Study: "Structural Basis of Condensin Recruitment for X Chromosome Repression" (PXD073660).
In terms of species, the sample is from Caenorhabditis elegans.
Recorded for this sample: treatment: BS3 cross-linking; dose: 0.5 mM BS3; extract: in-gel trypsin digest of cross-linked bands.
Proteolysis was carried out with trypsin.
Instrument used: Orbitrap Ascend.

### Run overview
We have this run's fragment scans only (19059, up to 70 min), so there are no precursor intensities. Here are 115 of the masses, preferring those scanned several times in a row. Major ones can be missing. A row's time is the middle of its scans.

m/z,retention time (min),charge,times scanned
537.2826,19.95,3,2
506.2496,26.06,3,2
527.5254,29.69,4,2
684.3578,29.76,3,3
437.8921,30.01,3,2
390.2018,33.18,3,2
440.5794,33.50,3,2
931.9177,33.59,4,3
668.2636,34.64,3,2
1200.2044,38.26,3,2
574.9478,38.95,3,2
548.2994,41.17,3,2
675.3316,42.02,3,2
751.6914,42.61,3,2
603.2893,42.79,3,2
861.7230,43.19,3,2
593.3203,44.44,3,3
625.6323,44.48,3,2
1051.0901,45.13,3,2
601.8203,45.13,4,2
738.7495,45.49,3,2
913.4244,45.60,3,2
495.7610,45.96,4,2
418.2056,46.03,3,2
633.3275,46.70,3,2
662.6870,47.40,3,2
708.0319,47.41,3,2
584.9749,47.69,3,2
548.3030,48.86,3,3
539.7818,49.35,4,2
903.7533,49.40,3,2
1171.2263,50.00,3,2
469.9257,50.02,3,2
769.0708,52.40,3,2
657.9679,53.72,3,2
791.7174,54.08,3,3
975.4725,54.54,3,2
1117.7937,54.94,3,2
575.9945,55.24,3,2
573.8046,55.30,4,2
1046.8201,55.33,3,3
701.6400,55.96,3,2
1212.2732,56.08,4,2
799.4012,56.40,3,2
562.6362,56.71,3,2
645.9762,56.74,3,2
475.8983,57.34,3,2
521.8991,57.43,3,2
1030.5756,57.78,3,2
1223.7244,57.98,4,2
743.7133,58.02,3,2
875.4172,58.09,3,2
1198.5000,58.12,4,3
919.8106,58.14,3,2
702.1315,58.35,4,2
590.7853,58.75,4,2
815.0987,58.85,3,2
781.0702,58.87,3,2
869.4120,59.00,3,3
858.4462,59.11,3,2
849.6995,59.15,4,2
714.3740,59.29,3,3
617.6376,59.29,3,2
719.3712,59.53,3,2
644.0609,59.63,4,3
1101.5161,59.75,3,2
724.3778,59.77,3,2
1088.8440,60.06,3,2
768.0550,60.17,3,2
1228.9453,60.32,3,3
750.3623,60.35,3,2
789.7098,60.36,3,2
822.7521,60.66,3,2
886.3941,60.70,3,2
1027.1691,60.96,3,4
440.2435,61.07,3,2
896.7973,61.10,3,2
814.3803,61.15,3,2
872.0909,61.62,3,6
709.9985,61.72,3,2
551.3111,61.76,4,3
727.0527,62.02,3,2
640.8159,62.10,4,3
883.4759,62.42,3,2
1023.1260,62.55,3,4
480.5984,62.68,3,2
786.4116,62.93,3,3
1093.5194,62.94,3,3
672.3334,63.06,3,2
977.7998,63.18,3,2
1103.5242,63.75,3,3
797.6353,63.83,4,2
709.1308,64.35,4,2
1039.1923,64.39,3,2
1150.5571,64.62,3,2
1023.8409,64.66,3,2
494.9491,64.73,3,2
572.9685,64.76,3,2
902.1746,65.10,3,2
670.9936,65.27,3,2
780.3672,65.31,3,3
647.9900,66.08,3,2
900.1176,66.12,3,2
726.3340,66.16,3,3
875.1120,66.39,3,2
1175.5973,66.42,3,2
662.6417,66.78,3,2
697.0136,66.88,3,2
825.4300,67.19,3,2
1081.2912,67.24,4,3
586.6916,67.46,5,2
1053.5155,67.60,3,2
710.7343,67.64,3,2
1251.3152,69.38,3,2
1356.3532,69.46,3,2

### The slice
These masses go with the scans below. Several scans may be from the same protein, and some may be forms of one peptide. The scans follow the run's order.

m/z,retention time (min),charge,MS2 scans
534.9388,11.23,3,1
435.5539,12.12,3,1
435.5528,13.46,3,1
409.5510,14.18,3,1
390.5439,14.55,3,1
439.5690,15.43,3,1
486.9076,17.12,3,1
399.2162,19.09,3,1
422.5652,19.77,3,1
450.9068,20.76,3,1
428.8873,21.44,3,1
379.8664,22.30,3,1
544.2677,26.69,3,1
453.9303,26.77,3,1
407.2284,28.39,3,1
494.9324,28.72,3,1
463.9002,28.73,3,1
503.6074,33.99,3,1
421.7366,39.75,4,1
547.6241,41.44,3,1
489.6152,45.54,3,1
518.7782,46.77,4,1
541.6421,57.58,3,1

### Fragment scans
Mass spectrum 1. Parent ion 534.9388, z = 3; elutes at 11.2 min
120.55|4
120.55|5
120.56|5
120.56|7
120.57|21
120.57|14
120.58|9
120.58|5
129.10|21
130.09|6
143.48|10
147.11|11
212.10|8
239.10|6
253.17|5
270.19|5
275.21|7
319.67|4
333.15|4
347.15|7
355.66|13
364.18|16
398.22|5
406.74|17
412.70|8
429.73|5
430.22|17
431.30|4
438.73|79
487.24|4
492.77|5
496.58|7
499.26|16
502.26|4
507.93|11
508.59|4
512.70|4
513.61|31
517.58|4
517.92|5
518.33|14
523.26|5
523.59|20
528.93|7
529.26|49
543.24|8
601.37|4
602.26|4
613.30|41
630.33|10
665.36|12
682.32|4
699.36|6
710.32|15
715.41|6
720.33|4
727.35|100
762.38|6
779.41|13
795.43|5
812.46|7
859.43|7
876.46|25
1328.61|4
Possible peptides:
  IRNDNNPNM[+15.9949]SGVKK	very strong
From: Chromosome condensation protein dpy-27 (dpy-27, P48996)
What each peak is: b6 (727.35); y8^2+ (438.73); precursor-NH3^3+ (529.26); b5 (613.30); precursor-CH4SO^3+ (513.61); y8 (876.46); y1-H2O (129.10); y8-NH3^2+ (430.22); y8-CH4SO^2+ (406.74); b4 (499.26); b6^2+ (364.18); b6-NH3 (710.32); y5 (518.33); b6-NH3^2+ (355.66); y7 (779.41); y6 (665.36); y1 (147.11); NP internal (212.10); b9^2+ (543.24); b7^2+ (412.70); y2 (275.21); precursor-H2O^3+ (528.93); y8-CH4SO (812.46); y8-NH3 (859.43); a6 (699.36); y7-CH4SO (715.41); y1-NH3 (130.09); y7-NH3 (762.38); y8-H2O^2+ (429.73); b2-NH3 (253.17); b2 (270.19); y4 (431.30); PNM[+15.9949]SGV internal (602.26); y6-CH4SO (601.37); y9-NH3^2+ (487.24); b13-NH3^2+ (720.33)

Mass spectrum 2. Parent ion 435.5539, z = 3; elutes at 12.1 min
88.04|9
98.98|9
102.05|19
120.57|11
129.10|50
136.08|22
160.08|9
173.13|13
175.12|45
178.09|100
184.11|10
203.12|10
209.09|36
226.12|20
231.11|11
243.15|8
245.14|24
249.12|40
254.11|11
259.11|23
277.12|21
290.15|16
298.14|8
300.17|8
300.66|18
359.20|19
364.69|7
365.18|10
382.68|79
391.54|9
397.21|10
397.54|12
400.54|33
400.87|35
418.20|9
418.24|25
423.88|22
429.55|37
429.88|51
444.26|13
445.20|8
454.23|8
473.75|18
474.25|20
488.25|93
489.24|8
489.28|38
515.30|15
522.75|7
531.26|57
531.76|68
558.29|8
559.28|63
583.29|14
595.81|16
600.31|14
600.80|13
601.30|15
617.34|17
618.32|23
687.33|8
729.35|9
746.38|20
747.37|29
Possible peptides:
  NKDSIEQ[+0.9840]AKDR	very strong
From: Chromosome condensation protein dpy-27 (dpy-27, P48996)
What each peak is: y9^2+ (531.76); precursor-NH3^3+ (429.88); y1 (175.12); y4 (489.28); precursor-H2O^3+ (429.55); y6 (747.37); y3 (418.24); y4^2+ (245.14); y5 (618.32); b2-NH3 (226.12); y8^2+ (474.25); imm(E) (102.05); y5-H2O^2+ (300.66); y2 (290.15); y10^2+ (595.81); y5-NH3 (601.30); y5-H2O (600.31); y10^3+ (397.54); y6-H2O^2+ (365.18); imm(D) (88.04); y6-H2O (729.35); b6 (687.33); b5 (558.29); b2 (243.15); b4 (445.20); y9-H2O^2+ (522.75)

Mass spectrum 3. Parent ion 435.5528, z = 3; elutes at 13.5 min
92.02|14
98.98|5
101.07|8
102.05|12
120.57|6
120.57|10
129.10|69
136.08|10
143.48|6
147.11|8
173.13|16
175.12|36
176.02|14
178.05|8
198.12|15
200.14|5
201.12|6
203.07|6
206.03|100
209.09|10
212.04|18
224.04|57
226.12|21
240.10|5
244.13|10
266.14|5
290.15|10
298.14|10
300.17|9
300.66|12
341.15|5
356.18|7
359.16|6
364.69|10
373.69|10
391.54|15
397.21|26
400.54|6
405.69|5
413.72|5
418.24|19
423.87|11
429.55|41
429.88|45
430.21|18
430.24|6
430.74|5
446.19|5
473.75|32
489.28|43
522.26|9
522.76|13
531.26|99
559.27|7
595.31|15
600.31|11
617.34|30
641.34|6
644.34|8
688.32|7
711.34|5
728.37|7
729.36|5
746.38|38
Same precursor as scan 2. A modification may sit on another residue here, which would move the fragments between the two sites. The peaks in common include that scan's y1, y2, y3 and y4.
Possible peptides:
  N[+0.9840]KDSIEQAKDR	very strong
From: Chromosome condensation protein dpy-27 (dpy-27, P48996)
What each peak is: y9^2+ (531.26); precursor-NH3^3+ (429.88); y4 (489.28); precursor-H2O^3+ (429.55); y6 (746.38); y1 (175.12); y8^2+ (473.75); y5 (617.34); y10^3+ (397.21); b2-H2O (226.12); y3 (418.24); SI-CO internal (173.13); y10^2+ (595.31); y5-NH3^2+ (300.66); imm(E) (102.05); y5-NH3 (600.31); b2 (244.13); y6^2+ (373.69); y2 (290.15); y6-H2O^2+ (364.69); y9-H2O^2+ (522.26); y5-H2O^2+ (300.17); imm(Q) (101.07); y6-H2O (728.37); b5 (559.27); b6 (688.32); y7^2+ (430.24); SI internal (201.12); DS internal (203.07); b3 (359.16); b4 (446.19); b3-H2O (341.15); y6-NH3 (729.36); AK internal (200.14)

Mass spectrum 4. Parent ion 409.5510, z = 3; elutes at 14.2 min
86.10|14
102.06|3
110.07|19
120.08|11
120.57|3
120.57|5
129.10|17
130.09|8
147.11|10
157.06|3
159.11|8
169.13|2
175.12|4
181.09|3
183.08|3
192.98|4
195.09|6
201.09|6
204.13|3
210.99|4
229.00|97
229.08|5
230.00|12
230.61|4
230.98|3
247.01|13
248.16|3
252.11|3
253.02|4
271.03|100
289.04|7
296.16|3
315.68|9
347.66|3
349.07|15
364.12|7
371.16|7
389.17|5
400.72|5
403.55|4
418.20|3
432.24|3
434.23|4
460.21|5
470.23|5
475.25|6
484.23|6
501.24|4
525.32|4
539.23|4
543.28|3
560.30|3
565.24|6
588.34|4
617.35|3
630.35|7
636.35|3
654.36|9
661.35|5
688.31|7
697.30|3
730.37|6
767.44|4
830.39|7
Possible peptides:
  HNHALEAH[+57.0215]LK	weak
  HNHALE[+57.0215]AHLK	very weak
Too few site-determining ions to place the modification firmly.
From: Chromosome condensation protein dpy-27 (dpy-27, P48996), if the peptide is right
What each peak is under the best match: imm(H) (110.07); y1-H2O (129.10); imm(L/I) (86.10); y1 (147.11); y5 (654.36); y1-NH3 (130.09); b3-H2O (371.16); b8^2+ (484.23); b3^2+ (195.09); b3 (389.17); b4 (460.21); y6 (767.44); b4^2+ (230.61); y4 (525.32); precursor-H2O^3+ (403.55); y5-H2O (636.35); b2 (252.11); imm(E) (102.06)

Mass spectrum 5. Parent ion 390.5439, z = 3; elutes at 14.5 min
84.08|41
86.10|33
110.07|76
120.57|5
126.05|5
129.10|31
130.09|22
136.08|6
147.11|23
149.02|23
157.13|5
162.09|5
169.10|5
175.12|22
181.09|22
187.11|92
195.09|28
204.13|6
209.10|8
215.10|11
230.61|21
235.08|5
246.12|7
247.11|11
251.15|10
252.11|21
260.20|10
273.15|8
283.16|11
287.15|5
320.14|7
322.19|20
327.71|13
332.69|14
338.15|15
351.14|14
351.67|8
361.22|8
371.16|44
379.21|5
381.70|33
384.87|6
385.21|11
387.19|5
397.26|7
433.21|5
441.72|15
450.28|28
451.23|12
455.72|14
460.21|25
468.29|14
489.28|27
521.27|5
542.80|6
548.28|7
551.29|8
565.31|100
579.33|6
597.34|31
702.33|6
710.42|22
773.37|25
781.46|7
Possible peptides:
  HNHALEAHLK	very strong
From: Chromosome condensation protein dpy-27 (dpy-27, P48996)
What each peak is: imm(H) (110.07); b3-H2O (371.16); imm(K-NH3) (84.08); imm(L/I) (86.10); y5 (597.34); y1-H2O (129.10); y4-H2O (450.28); b3^2+ (195.09); b4 (460.21); b7 (773.37); y1 (147.11); y6 (710.42); y1-NH3 (130.09); b2 (252.11); b4^2+ (230.61); HAL internal (322.19); EAH internal (338.15); b8^2+ (455.72); y4 (468.29); HALE internal (451.23); ALEA internal (385.21); y2 (260.20); HL internal (251.15); b6^2+ (351.67); HA internal (209.10); y3 (397.26); y7 (781.46); EAH-H2O internal (320.14); y5-H2O (579.33); b6 (702.33); precursor-NH3^3+ (384.87); b5^2+ (287.15); b7^2+ (387.19); b2-NH3 (235.08)

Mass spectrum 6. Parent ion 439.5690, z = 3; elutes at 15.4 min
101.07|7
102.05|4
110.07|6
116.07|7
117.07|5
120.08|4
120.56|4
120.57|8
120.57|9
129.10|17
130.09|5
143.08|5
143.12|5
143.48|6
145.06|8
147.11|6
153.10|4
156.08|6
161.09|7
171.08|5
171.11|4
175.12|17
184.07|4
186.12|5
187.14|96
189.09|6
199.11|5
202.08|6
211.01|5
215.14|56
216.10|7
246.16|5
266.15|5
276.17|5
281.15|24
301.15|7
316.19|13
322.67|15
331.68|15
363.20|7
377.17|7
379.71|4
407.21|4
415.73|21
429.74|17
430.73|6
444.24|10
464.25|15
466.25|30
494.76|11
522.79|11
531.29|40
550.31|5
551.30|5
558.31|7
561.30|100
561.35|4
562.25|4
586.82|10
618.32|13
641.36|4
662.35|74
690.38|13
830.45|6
Possible peptides:
  [+57.0215]-SGALTGGGKPTTGR	weak
  SGALTGGGK[+57.0215]PTTGR	very weak
Too few site-determining ions to place the modification firmly.
From: Chromosome condensation protein dpy-27 (dpy-27, P48996), if the peptide is right
What each peak is under the best match: y5 (531.29); y10^2+ (466.25); y9^2+ (415.73); y1 (175.12); y11^2+ (522.79); y13^2+ (586.82); b1 (145.06); y12^2+ (558.31); TGG internal (216.10); b2 (202.08); y9 (830.45); a1 (117.07); y5^2+ (266.15); b2-H2O (184.07)

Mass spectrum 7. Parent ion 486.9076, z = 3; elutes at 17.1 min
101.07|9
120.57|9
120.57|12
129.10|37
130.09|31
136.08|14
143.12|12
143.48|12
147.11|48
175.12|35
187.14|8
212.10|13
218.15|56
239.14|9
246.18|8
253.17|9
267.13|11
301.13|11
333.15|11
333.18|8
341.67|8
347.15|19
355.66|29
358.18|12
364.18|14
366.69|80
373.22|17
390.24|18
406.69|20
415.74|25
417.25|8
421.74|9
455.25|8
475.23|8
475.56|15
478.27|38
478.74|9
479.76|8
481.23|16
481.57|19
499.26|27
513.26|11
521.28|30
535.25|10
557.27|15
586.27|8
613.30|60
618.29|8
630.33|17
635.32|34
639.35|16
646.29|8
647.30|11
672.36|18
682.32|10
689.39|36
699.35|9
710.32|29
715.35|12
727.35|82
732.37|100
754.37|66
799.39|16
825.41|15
Relative to scan 1, the neutral mass is about 144.09 Da lighter. Shared peaks include that scan's b4, b5, b6, b6^2+ and y1. Shifted by that mass, divided by the ion's charge: scan 1's y6 to 521.28 (y5 here), y7 to 635.32 (y6 here), y8 to 732.37 (y7 here), y8^2+ to 366.69 (y7^2+ here).
Possible peptides:
  IRNDNNPNMSGVK	very strong
From: Chromosome condensation protein dpy-27 (dpy-27, P48996)
What each peak is: y7 (732.37); b6 (727.35); y7^2+ (366.69); b5 (613.30); y1 (147.11); y1-H2O (129.10); y6 (635.32); y1-NH3 (130.09); y5 (521.28); b6-NH3 (710.32); b6-NH3^2+ (355.66); b4 (499.26); precursor-NH3^3+ M+1 (481.57); y4 (390.24); precursor-NH3^3+ (481.23); b6^2+ (364.18); NP internal (212.10); y7-NH3 (715.35); y7-NH3^2+ (358.18); b9^2+ (535.25); a6 (699.35); b2-NH3 (253.17); y11-H2O^2+ (586.27); y2 (246.18); y6-NH3 (618.29)

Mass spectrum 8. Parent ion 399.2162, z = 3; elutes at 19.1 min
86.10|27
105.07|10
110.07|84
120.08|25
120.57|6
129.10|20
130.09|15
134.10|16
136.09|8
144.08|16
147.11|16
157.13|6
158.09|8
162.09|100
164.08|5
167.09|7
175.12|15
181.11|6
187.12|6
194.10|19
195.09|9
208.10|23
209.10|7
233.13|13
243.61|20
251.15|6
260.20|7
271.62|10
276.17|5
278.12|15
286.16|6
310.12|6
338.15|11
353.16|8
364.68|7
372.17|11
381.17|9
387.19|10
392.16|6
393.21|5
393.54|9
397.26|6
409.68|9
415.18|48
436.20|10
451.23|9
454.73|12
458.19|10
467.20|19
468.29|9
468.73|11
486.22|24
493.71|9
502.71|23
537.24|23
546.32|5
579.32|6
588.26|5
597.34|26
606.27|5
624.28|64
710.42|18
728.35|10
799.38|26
Compared with scan 5, the neutral mass is about 26.02 Da heavier. The peaks in common include that scan's y1, y2, y3, y4, y5 and y6. Shifted by that mass, divided by the ion's charge: that scan's b2 to 278.12, b3^2+ to 208.10, b4 to 486.22, b4^2+ to 243.61, b6 to 728.35.
Possible peptides:
  [+26.0157]-HNHALEAHLK	strong
From: Chromosome condensation protein dpy-27 (dpy-27, P48996)
What each peak is: imm(H) (110.07); b3 (415.18); imm(L/I) (86.10); b7 (799.38); y5 (597.34); b4 (486.22); b3^2+ (208.10); b4^2+ (243.61); y1-H2O (129.10); y6 (710.42); y1 (147.11); b2 (278.12); y1-NH3 (130.09); EAH internal (338.15); b8^2+ (468.73); a3 (387.19); b6 (728.35); HALE internal (451.23); y4 (468.29); precursor-NH3^3+ (393.54); a1 (136.09); y2 (260.20); b6^2+ (364.68); HA internal (209.10); HA-CO internal (181.11); y3 (397.26); HL internal (251.15); y5-H2O (579.32); b1 (164.08); precursor-H2O^3+ (393.21)

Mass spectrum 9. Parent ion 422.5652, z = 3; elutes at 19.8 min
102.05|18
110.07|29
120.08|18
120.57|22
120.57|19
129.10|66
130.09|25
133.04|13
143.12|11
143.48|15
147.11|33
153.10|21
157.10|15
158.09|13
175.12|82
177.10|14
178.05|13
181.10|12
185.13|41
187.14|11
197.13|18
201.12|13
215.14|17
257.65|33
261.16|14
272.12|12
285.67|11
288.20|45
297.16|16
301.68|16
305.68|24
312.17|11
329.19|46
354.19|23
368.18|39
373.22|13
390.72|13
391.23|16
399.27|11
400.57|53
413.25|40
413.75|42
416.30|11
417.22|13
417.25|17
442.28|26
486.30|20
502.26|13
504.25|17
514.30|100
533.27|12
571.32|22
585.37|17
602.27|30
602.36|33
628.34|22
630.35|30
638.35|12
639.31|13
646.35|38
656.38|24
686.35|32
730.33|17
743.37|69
Possible peptides:
  KIHC[+57.0215]VNPEIR	very strong
From: Chromosome condensation protein dpy-27 (dpy-27, P48996)
What each peak is: y4 (514.30); y1 (175.12); y2 (288.20); b6-NH3^2+ (368.18); y4^2+ (257.65); imm(H) (110.07); y5 (628.34); imm(E) (102.05); y3 (417.25); y1-NH3 (158.09); imm(C(cam)) (133.04); b5 (638.35)

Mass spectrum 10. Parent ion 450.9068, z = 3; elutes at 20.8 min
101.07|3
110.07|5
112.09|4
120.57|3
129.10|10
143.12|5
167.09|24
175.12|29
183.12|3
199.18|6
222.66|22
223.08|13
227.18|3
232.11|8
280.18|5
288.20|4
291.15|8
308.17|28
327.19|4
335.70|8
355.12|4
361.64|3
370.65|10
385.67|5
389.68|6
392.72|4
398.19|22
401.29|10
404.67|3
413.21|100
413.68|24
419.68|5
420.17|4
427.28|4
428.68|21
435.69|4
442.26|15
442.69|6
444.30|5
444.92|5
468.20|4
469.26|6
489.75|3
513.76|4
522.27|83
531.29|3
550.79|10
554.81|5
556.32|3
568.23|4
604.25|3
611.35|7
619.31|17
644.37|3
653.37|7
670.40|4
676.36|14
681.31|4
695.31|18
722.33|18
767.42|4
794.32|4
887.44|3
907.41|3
Possible peptides:
  IH[+57.0215]C[+57.0215]VNPEIRR	strong
From: Chromosome condensation protein dpy-27 (dpy-27, P48996)
What each peak is: y9^3+ (413.21); y8^2+ (522.27); y1 (175.12); b2 (308.17); y3^2+ (222.66); y9^2+ (619.31); y7^2+ (442.26); y5^2+ (335.70); y5-NH3 (653.37); a2 (280.18); y3 (444.30); imm(H) (110.07); y6^2+ (392.72); b5 (681.31); imm(R-NH3) (112.09); y6-NH3 (767.42); y5-NH3^2+ (327.19); y5 (670.40); H[+57.0215]C[+57.0215]VN internal (568.23); b3 (468.20); y8-NH3^2+ (513.76); y3-NH3 (427.28); b7 (907.41); y4-NH3 (556.32)

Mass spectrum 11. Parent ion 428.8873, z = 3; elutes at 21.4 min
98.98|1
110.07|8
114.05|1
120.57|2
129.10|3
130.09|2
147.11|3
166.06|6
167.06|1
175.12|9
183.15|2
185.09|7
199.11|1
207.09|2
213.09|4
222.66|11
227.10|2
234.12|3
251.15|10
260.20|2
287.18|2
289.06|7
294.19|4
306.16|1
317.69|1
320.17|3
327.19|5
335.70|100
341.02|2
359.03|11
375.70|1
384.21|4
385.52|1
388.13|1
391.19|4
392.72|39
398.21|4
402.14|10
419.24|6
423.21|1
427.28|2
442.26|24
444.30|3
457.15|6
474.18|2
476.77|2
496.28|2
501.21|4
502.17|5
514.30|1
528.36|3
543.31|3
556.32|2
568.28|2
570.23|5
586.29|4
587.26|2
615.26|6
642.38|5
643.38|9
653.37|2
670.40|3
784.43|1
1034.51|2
Compared with scan 10, the neutral mass is about 66.06 Da lighter. Recurring here: that scan's y1, y3, y3^2+, y5, y5^2+, y6^2+ and y7^2+. Shifted by that mass, divided by the ion's charge: scan 10's b3 to 402.14, b5 to 615.26, y9^2+ to 586.29, y9^3+ to 391.19.
Possible peptides:
  IHC[+47.9847]VNPEIRR	strong
From: Chromosome condensation protein dpy-27 (dpy-27, P48996)
What each peak is: y5^2+ (335.70); y6^2+ (392.72); y7^2+ (442.26); y3^2+ (222.66); b2 (251.15); b3 (402.14); y1 (175.12); imm(H) (110.07); HC[+47.9847] internal (289.06); b5 (615.26); HC[+47.9847]VN internal (502.17); y5-NH3^2+ (327.19); y9^3+ (391.19); y6-NH3^2+ (384.21); y9^2+ (586.29); b4 (501.21); y5 (670.40); y3 (444.30); y5-NH3 (653.37); y4-NH3 (556.32); PEIR internal (496.28); y4^2+ (287.18); y8 (1034.51); a5 (587.26); PE internal (227.10); y3-NH3 (427.28); HC[+47.9847]V internal (388.13); PE-CO internal (199.11); precursor-NH3^3+ (423.21)

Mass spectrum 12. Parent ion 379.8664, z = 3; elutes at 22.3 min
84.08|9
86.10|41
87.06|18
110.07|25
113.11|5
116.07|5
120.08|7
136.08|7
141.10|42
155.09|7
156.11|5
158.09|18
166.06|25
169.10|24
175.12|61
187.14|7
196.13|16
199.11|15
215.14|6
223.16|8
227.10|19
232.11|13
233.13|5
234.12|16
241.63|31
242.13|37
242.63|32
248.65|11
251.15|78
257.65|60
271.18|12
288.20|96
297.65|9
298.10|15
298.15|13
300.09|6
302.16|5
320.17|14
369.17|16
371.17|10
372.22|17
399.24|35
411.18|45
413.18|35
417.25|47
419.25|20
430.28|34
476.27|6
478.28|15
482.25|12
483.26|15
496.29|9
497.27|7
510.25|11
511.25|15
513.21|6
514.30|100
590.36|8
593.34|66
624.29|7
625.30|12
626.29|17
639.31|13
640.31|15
Compared with scan 9, this peptide measures about 128.10 Da lighter. Recurring here: scan 9's y1, y2, y3, y4 and y4^2+. Shifted by that mass: that scan's b5 to 510.25 (b4 here).
Possible peptides:
  IHC[+57.0215]VNPEIR	very strong
From: Chromosome condensation protein dpy-27 (dpy-27, P48996)
What each peak is: y4 (514.30); y2 (288.20); b2 (251.15); y1 (175.12); y4^2+ (257.65); y3 (417.25); b3 (411.18); imm(L/I) (86.10); y3-H2O (399.24); imm(H) (110.07); PE internal (227.10); imm(N) (87.06); y1-NH3 (158.09); HC[+57.0215] internal (298.10); PE-CO internal (199.11); a4 (482.25); y2-NH3 (271.18); b4 (510.25); y4-H2O^2+ (248.65); y4-H2O (496.29); a2 (223.16); b5 (624.29); y4-NH3 (497.27)

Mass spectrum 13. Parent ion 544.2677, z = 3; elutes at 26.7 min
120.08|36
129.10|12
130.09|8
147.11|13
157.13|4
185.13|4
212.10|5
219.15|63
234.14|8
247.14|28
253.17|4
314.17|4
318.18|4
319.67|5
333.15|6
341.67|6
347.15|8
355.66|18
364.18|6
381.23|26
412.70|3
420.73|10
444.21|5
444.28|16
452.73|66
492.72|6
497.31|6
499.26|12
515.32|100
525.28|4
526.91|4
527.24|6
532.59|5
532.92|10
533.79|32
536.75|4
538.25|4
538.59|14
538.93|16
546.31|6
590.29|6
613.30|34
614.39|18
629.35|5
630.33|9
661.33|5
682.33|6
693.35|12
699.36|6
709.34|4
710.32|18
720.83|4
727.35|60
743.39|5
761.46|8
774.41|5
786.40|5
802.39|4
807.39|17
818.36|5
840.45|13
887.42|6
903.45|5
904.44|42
Possible peptides:
  IRNDNNPNM[+15.9949]S[+27.9949]GVKK	very weak
  IRNDNNPNM[+15.9949]SGVK[+27.9949]K	very weak
Too few site-determining ions to place the modification firmly.
From: Chromosome condensation protein dpy-27 (dpy-27, P48996), if the peptide is right
What each peak is under the best match: y8^2+ (452.73); b6 (727.35); b5 (613.30); b6-NH3 (710.32); b6-NH3^2+ (355.66); precursor-NH3^3+ M+1 (538.93); precursor-NH3^3+ (538.59); y1 (147.11); b4 (499.26); y1-H2O (129.10); y6 (693.35); y1-NH3 (130.09); b6^2+ (364.18); y8-NH3 (887.42); a6 (699.36); y8-NH3^2+ (444.21); b6-H2O (709.34); b2-NH3 (253.17); b7^2+ (412.70)

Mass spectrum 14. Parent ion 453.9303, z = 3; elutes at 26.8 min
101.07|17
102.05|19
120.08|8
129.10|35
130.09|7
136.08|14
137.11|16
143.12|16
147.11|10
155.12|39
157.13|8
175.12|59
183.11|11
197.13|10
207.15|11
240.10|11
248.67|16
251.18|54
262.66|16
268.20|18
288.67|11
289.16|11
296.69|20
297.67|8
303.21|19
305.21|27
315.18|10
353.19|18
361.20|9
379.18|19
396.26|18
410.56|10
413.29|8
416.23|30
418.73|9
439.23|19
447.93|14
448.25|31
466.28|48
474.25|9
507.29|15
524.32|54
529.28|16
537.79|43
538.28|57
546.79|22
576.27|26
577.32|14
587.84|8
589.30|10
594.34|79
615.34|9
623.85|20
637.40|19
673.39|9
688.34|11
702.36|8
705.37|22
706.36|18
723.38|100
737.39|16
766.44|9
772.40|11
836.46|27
Possible peptides:
  [+26.0157]-IKQQIEQYKR	strong
From: Chromosome condensation protein dpy-27 (dpy-27, P48996)
What each peak is: y5 (723.38); y4 (594.34); y1 (175.12); y8-NH3^2+ (538.28); b4 (524.32); b2-NH3 (251.18); y3 (466.28); y8-H2O^2+ (537.79); precursor-NH3^3+ (448.25); y6 (836.46); y8^2+ (546.79); y5-H2O (705.37); b5 (637.40); y2 (303.21); imm(E) (102.05); y5-NH3 (706.36); b2 (268.20); y5-H2O^2+ (353.19); b3 (396.26); imm(Q) (101.07); b4^2+ (262.66); b4-NH3 (507.29); precursor-H2O^3+ (447.93); imm(Y) (136.08); y4-NH3^2+ (289.16); b6 (766.44); y6^2+ (418.73); y7-NH3^2+ (474.25); y4^2+ (297.67)

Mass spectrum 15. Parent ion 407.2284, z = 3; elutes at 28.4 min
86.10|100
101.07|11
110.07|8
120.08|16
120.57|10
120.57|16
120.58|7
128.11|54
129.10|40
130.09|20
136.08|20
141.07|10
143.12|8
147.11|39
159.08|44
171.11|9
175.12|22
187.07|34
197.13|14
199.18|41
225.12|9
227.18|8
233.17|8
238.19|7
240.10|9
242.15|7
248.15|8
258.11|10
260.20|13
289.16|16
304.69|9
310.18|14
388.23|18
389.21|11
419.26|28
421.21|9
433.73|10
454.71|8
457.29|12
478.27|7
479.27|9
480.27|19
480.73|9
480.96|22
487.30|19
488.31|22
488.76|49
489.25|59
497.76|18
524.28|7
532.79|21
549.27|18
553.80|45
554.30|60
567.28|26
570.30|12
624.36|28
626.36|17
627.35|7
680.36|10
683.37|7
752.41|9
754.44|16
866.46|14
Possible peptides:
  [+42.0106]-IKQQIEQYK	moderate
  IK[+42.0106]QQIEQYK	very weak
Too few site-determining ions to place the modification firmly.
From: Chromosome condensation protein dpy-27 (dpy-27, P48996)
What each peak is under the best match: imm(L/I) (86.10); a1 (128.11); y1-H2O (129.10); y1 (147.11); y4 (567.28); y8^2+ (532.79); imm(Y) (136.08); y1-NH3 (130.09); y4-H2O (549.27); y2 (310.18); imm(Q) (101.07); y5 (680.36); y3-NH3 (421.21); y8-NH3^2+ (524.28)

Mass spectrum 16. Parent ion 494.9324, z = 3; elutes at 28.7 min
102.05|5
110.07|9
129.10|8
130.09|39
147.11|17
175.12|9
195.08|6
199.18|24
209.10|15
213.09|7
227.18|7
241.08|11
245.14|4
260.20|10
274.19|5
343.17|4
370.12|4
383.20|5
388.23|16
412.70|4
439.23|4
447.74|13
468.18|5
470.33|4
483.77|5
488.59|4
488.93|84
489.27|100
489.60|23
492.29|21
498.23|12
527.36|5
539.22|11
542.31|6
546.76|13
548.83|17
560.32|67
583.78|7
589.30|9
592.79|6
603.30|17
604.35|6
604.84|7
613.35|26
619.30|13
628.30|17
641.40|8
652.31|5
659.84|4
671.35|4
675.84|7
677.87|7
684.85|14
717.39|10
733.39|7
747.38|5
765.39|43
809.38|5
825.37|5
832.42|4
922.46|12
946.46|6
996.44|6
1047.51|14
Possible peptides:
  QEEIRADNGPIIK	strong
From: Chromosome condensation protein dpy-27 (dpy-27, P48996)
What each peak is: precursor-H2O^3+ (488.93); y1-NH3 (130.09); y11^2+ (613.35); y9^2+ (492.29); b11-H2O^2+ (603.30); y10^2+ (548.83); y1 (147.11); b10-H2O^2+ (546.76); b9-H2O^2+ (498.23); b2-NH3 (241.08); y2 (260.20); y1-H2O (129.10); y6 (641.40); y11-NH3^2+ (604.84); y12^2+ (677.87); y11-H2O^2+ (604.35); b9-NH3 (996.44); y9-NH3^2+ (483.77); y5 (527.36); imm(E) (102.05); b7-NH3 (825.37); b3-NH3 (370.12); y4 (470.33); b7-H2O^2+ (412.70); b12-H2O^2+ (659.84); RAD internal (343.17)

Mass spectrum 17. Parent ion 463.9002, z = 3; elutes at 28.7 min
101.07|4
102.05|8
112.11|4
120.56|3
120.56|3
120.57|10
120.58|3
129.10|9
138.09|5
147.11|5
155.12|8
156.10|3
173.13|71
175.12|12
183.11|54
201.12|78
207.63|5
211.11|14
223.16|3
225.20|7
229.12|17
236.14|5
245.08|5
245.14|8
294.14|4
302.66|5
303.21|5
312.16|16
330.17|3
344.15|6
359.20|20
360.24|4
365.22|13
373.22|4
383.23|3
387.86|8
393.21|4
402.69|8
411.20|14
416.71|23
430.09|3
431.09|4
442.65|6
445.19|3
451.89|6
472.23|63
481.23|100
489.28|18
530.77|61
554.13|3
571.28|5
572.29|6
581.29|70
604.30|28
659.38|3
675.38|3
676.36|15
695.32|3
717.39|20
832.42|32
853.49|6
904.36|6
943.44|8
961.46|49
Possible peptides:
  EVTVEDLDEK[+57.0215]R	weak
  EVTVEDLDE[+57.0215]KR	very weak
Too few site-determining ions to place the modification firmly.
From: Chromosome condensation protein dpy-27 (dpy-27, P48996), if the peptide is right
What each peak is under the best match: y7^2+ (481.23); a2 (201.12); y9^2+ (581.29); y7-H2O^2+ (472.23); y8^2+ (530.77); y7 (961.46); y6 (832.42); y4 (604.30); y6^2+ (416.71); y5^2+ (359.20); y5 (717.39); y3 (489.28); b2 (229.12); b3-H2O (312.16); b2-H2O (211.11); y1 (175.12); y7-H2O (943.44); y9^3+ (387.86); a1 (102.05); y3^2+ (245.14); VED internal (344.15); y9-H2O^2+ (572.29); y4^2+ (302.66); y3-H2O^2+ (236.14); ED internal (245.08); y4-NH3^2+ (294.14); y2 (360.24); TVED internal (445.19); b3 (330.17)

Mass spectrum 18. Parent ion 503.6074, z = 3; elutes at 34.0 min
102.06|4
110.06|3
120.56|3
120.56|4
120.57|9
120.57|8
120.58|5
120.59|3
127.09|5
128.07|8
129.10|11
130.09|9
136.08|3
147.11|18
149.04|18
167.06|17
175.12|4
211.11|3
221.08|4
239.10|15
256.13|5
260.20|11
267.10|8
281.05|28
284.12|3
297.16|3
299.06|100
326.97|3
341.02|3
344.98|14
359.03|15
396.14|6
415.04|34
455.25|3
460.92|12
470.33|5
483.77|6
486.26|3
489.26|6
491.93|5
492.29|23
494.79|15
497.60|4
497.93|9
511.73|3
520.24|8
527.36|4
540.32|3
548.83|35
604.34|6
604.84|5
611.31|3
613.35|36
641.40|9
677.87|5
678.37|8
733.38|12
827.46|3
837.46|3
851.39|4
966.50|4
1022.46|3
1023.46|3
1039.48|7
Relative to scan 16, the neutral mass is about 26.03 Da heavier. Recurring here: that scan's y2, y4, y5, y6, y9^2+, y10^2+, y11^2+ and y12^2+.
Possible peptides:
  [+26.0157]-QEEIRADNGPIIK	moderate
From: Chromosome condensation protein dpy-27 (dpy-27, P48996), if the peptide is right
What each peak is: y11^2+ (613.35); y10^2+ (548.83); y9^2+ (492.29); y1 (147.11); y1-H2O (129.10); y2 (260.20); y6 (641.40); y1-NH3 (130.09); precursor-NH3^3+ (497.93); b9^2+ (520.24); b2-NH3 (267.10); y12^2+ M+1 (678.37); b9 (1039.48); y9-NH3^2+ (483.77); b3-NH3 (396.14); y11-H2O^2+ (604.34); y12^2+ (677.87); a1 (127.09); y11-NH3^2+ (604.84); a2 (256.13); y4 (470.33); y5 (527.36); precursor-H2O^3+ (497.60); b7-NH3 (851.39); imm(E) (102.06); b9-NH3^2+ (511.73); y8 (827.46); y10-NH3^2+ (540.32); b9-NH3 M+1 (1023.46); b9-NH3 (1022.46); b2 (284.12)

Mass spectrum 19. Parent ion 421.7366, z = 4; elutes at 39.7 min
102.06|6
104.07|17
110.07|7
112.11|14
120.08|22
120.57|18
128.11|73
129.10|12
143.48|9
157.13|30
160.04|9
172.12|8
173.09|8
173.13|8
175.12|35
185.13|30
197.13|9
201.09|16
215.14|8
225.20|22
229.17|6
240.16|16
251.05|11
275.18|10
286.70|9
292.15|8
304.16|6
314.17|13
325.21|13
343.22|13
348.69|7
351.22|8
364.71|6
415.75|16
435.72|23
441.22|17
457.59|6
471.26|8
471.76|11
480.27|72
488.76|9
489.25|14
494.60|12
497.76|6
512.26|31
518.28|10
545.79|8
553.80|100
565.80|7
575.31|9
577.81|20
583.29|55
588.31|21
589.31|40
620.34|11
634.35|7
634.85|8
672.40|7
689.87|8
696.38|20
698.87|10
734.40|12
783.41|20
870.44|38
Possible peptides:
  TRIAELKSSIAAHER via the M+2 peak	strong
From: Chromosome condensation protein dpy-27 (dpy-27, P48996)
What each peak is: y5 (583.29); y8 (870.44); y1 (175.12); y4 (512.26); y8^2+ (435.72); y7 (783.41); y6 (696.38); y3 (441.22); IAE internal (314.17); y5^2+ (292.15); imm(H) (110.07); y6^2+ (348.69); imm(E) (102.06); y2 (304.16)

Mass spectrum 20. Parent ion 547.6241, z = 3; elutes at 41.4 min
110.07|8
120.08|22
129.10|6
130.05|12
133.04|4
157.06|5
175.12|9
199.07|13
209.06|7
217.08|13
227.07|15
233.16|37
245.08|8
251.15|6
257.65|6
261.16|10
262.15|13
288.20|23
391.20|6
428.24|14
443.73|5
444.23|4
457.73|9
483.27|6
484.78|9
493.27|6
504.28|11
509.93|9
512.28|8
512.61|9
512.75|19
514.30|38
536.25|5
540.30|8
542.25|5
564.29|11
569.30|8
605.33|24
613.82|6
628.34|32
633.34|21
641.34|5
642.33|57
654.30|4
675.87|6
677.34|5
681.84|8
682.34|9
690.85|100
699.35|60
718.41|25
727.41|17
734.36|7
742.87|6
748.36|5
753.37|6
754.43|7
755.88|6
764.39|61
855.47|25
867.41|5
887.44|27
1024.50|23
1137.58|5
Compared with scan 9, the neutral mass is about 375.18 Da heavier. Recurring here: scan 9's y1, y2, y4, y4^2+ and y5.
Possible peptides:
  LFDKIHC[+57.0215]VNPEIR	very strong
From: Chromosome condensation protein dpy-27 (dpy-27, P48996)
What each peak is: y11^2+ (690.85); y12^2+ (764.39); y4 (514.30); a2 (233.16); y5 (628.34); y7 (887.44); y8 (1024.50); y2 (288.20); imm(F) (120.08); y10^2+ (633.34); y8^2+ (512.75); y6 (727.41); b4 (504.28); b9^2+ (564.29); b2 (261.16); b7^2+ (457.73); y12^3+ (509.93); y11-NH3^2+ (682.34); y1 (175.12); imm(H) (110.07); y9^2+ (569.30); b6 (754.43); FDK internal (391.20); y4^2+ (257.65); y12-NH3^2+ (755.88); IH internal (251.15); b11^2+ (677.34); y9 (1137.58); y7^2+ (444.23); imm(C(cam)) (133.04)

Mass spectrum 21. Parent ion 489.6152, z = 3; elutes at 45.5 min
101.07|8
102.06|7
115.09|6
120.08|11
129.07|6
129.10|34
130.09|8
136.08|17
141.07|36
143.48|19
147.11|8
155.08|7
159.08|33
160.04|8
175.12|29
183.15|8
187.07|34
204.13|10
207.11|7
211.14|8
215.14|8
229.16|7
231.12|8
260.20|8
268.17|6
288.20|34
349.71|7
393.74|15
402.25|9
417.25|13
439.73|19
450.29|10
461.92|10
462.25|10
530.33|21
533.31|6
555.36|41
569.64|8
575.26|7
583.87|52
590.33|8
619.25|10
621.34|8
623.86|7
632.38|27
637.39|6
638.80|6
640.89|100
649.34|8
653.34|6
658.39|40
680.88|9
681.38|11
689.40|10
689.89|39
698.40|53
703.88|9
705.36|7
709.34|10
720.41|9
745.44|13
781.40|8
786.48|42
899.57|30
Possible peptides:
  ADNGPIIKQLEIR	very strong
From: Chromosome condensation protein dpy-27 (dpy-27, P48996)
What each peak is: y11^2+ (640.89); y12^2+ (698.40); y10^2+ (583.87); y6 (786.48); y9^2+ (555.36); y5 (658.39); y12-NH3^2+ (689.89); y2 (288.20); b2 (187.07); a2 (159.08); y7 (899.57); y1 (175.12); y11-NH3^2+ (632.38); y4 (530.33); y6^2+ (393.74); y3 (417.25); y12-H2O^2+ (689.40); y7^2+ (450.29); PI-CO internal (183.15); PI internal (211.14); imm(Q) (101.07); GP internal (155.08); imm(E) (102.06); GPI internal (268.17)

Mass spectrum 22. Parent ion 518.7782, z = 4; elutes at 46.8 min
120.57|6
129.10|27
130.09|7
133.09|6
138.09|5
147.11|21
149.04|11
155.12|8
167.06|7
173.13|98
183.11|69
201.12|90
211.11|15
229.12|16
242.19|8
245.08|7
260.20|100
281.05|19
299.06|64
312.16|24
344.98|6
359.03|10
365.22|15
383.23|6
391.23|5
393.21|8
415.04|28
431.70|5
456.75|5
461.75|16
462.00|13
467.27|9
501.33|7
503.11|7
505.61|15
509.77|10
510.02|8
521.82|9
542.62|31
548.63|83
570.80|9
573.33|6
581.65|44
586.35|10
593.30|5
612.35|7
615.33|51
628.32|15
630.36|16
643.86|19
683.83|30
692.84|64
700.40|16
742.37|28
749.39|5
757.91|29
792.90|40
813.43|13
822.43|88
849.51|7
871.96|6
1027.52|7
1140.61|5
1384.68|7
Possible peptides:
  EVTVEDLDEKRAQIADLK	very strong
From: Chromosome condensation protein dpy-27 (dpy-27, P48996)
What each peak is: y2 (260.20); a2 (201.12); y14^2+ (822.43); y14^3+ (548.63); y16^3+ (615.33); y15^3+ (581.65); y13^2+ (757.91); y1-H2O (129.10); b3-H2O (312.16); y1 (147.11); y11^2+ (643.86); y12^2+ (700.40); b2 (229.12); y16^4+ (461.75); b2-H2O (211.11); y13^3+ (505.61); y16^4+ M+1 (462.00); y14-H2O^2+ (813.43); y10^2+ (586.35); y12^3+ (467.27); y9^2+ (521.82); y2-H2O (242.19); ED internal (245.08); y1-NH3 (130.09); y15^2+ (871.96); y10^3+ (391.23)

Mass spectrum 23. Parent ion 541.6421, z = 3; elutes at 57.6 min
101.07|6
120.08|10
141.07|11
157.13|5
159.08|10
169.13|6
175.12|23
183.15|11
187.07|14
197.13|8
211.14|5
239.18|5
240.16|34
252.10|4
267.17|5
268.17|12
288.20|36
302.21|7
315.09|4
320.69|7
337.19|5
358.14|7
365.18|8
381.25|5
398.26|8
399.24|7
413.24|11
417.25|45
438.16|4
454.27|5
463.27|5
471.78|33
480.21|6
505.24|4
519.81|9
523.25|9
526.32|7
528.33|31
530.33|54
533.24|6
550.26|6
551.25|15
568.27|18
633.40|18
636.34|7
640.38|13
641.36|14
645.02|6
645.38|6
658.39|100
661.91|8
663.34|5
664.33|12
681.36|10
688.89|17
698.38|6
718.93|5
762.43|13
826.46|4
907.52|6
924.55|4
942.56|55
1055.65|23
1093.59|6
Possible peptides:
  ADNGPIIKQLEIRK[+27.9949]	very weak
  ADNGPIIK[+27.9949]QLEIRK	very weak
Too few site-determining ions to place the modification firmly.
From: Chromosome condensation protein dpy-27 (dpy-27, P48996), if the peptide is right
What each peak is under the best match: y7 (942.56); y7^2+ (471.78); y8^2+ (528.33); y8 (1055.65); y10^2+ (633.40); b6 (568.27); b6-NH3 (551.25); b2 (187.07); GPI internal (268.17); b7-NH3 (664.33); a2 (159.08); b7 (681.36); y8-NH3^2+ (519.81); y11^2+ (661.91); b4 (358.14); b6-H2O (550.26); imm(Q) (101.07); b7-H2O (663.34); y12^2+ (718.93); y7-NH3^2+ (463.27); y7-H2O (924.55); b5-NH3 (438.16)

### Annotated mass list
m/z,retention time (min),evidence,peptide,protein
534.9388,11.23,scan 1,IRNDNNPNM[+15.9949]SGVKK,dpy-27
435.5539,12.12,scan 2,NKDSIEQ[+0.9840]AKDR,dpy-27
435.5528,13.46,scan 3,N[+0.9840]KDSIEQAKDR,dpy-27
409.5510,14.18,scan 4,HNHALEAH[+57.0215]LK (uncertain),"dpy-27, if the peptide is right"
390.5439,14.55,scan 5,HNHALEAHLK,dpy-27
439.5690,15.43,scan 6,[+57.0215]-SGALTGGGKPTTGR (only a guess),"dpy-27, if the peptide is right"
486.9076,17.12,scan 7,IRNDNNPNMSGVK,dpy-27
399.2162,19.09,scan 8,[+26.0157]-HNHALEAHLK,dpy-27
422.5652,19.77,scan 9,KIHC[+57.0215]VNPEIR,dpy-27
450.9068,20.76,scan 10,IH[+57.0215]C[+57.0215]VNPEIRR,dpy-27
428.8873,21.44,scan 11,IHC[+47.9847]VNPEIRR,dpy-27
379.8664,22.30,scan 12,IHC[+57.0215]VNPEIR,dpy-27
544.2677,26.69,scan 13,IRNDNNPNM[+15.9949]S[+27.9949]GVKK (only a guess),"dpy-27, if the peptide is right"
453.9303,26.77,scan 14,[+26.0157]-IKQQIEQYKR,dpy-27
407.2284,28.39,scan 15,[+42.0106]-IKQQIEQYK (site uncertain),dpy-27
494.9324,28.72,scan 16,QEEIRADNGPIIK,dpy-27
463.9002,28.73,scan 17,EVTVEDLDEK[+57.0215]R (uncertain),"dpy-27, if the peptide is right"
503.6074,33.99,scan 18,[+26.0157]-QEEIRADNGPIIK (uncertain),"dpy-27, if the peptide is right"
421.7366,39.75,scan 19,TRIAELKSSIAAHER via the M+2 peak,dpy-27
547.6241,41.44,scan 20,LFDKIHC[+57.0215]VNPEIR,dpy-27
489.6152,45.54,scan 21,ADNGPIIKQLEIR,dpy-27
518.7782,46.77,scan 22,EVTVEDLDEKRAQIADLK,dpy-27
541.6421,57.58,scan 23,ADNGPIIKQLEIRK[+27.9949] (only a guess),"dpy-27, if the peptide is right"

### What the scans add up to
- Scans 1, 2, 3, 5, 7, 8, 9, 10, 11, 12, 14, 15, 16, 19, 20, 21 and 22: 14 peptides of Chromosome condensation protein dpy-27 (dpy-27, P48996). These scans cover residues 702-715, 771-784, 797-806, 811-828, 841-855, 862-879, 892-901 and 914-924 of its 1469 residues. Scans 4, 6, 13, 17, 18 and 23 may belong here too.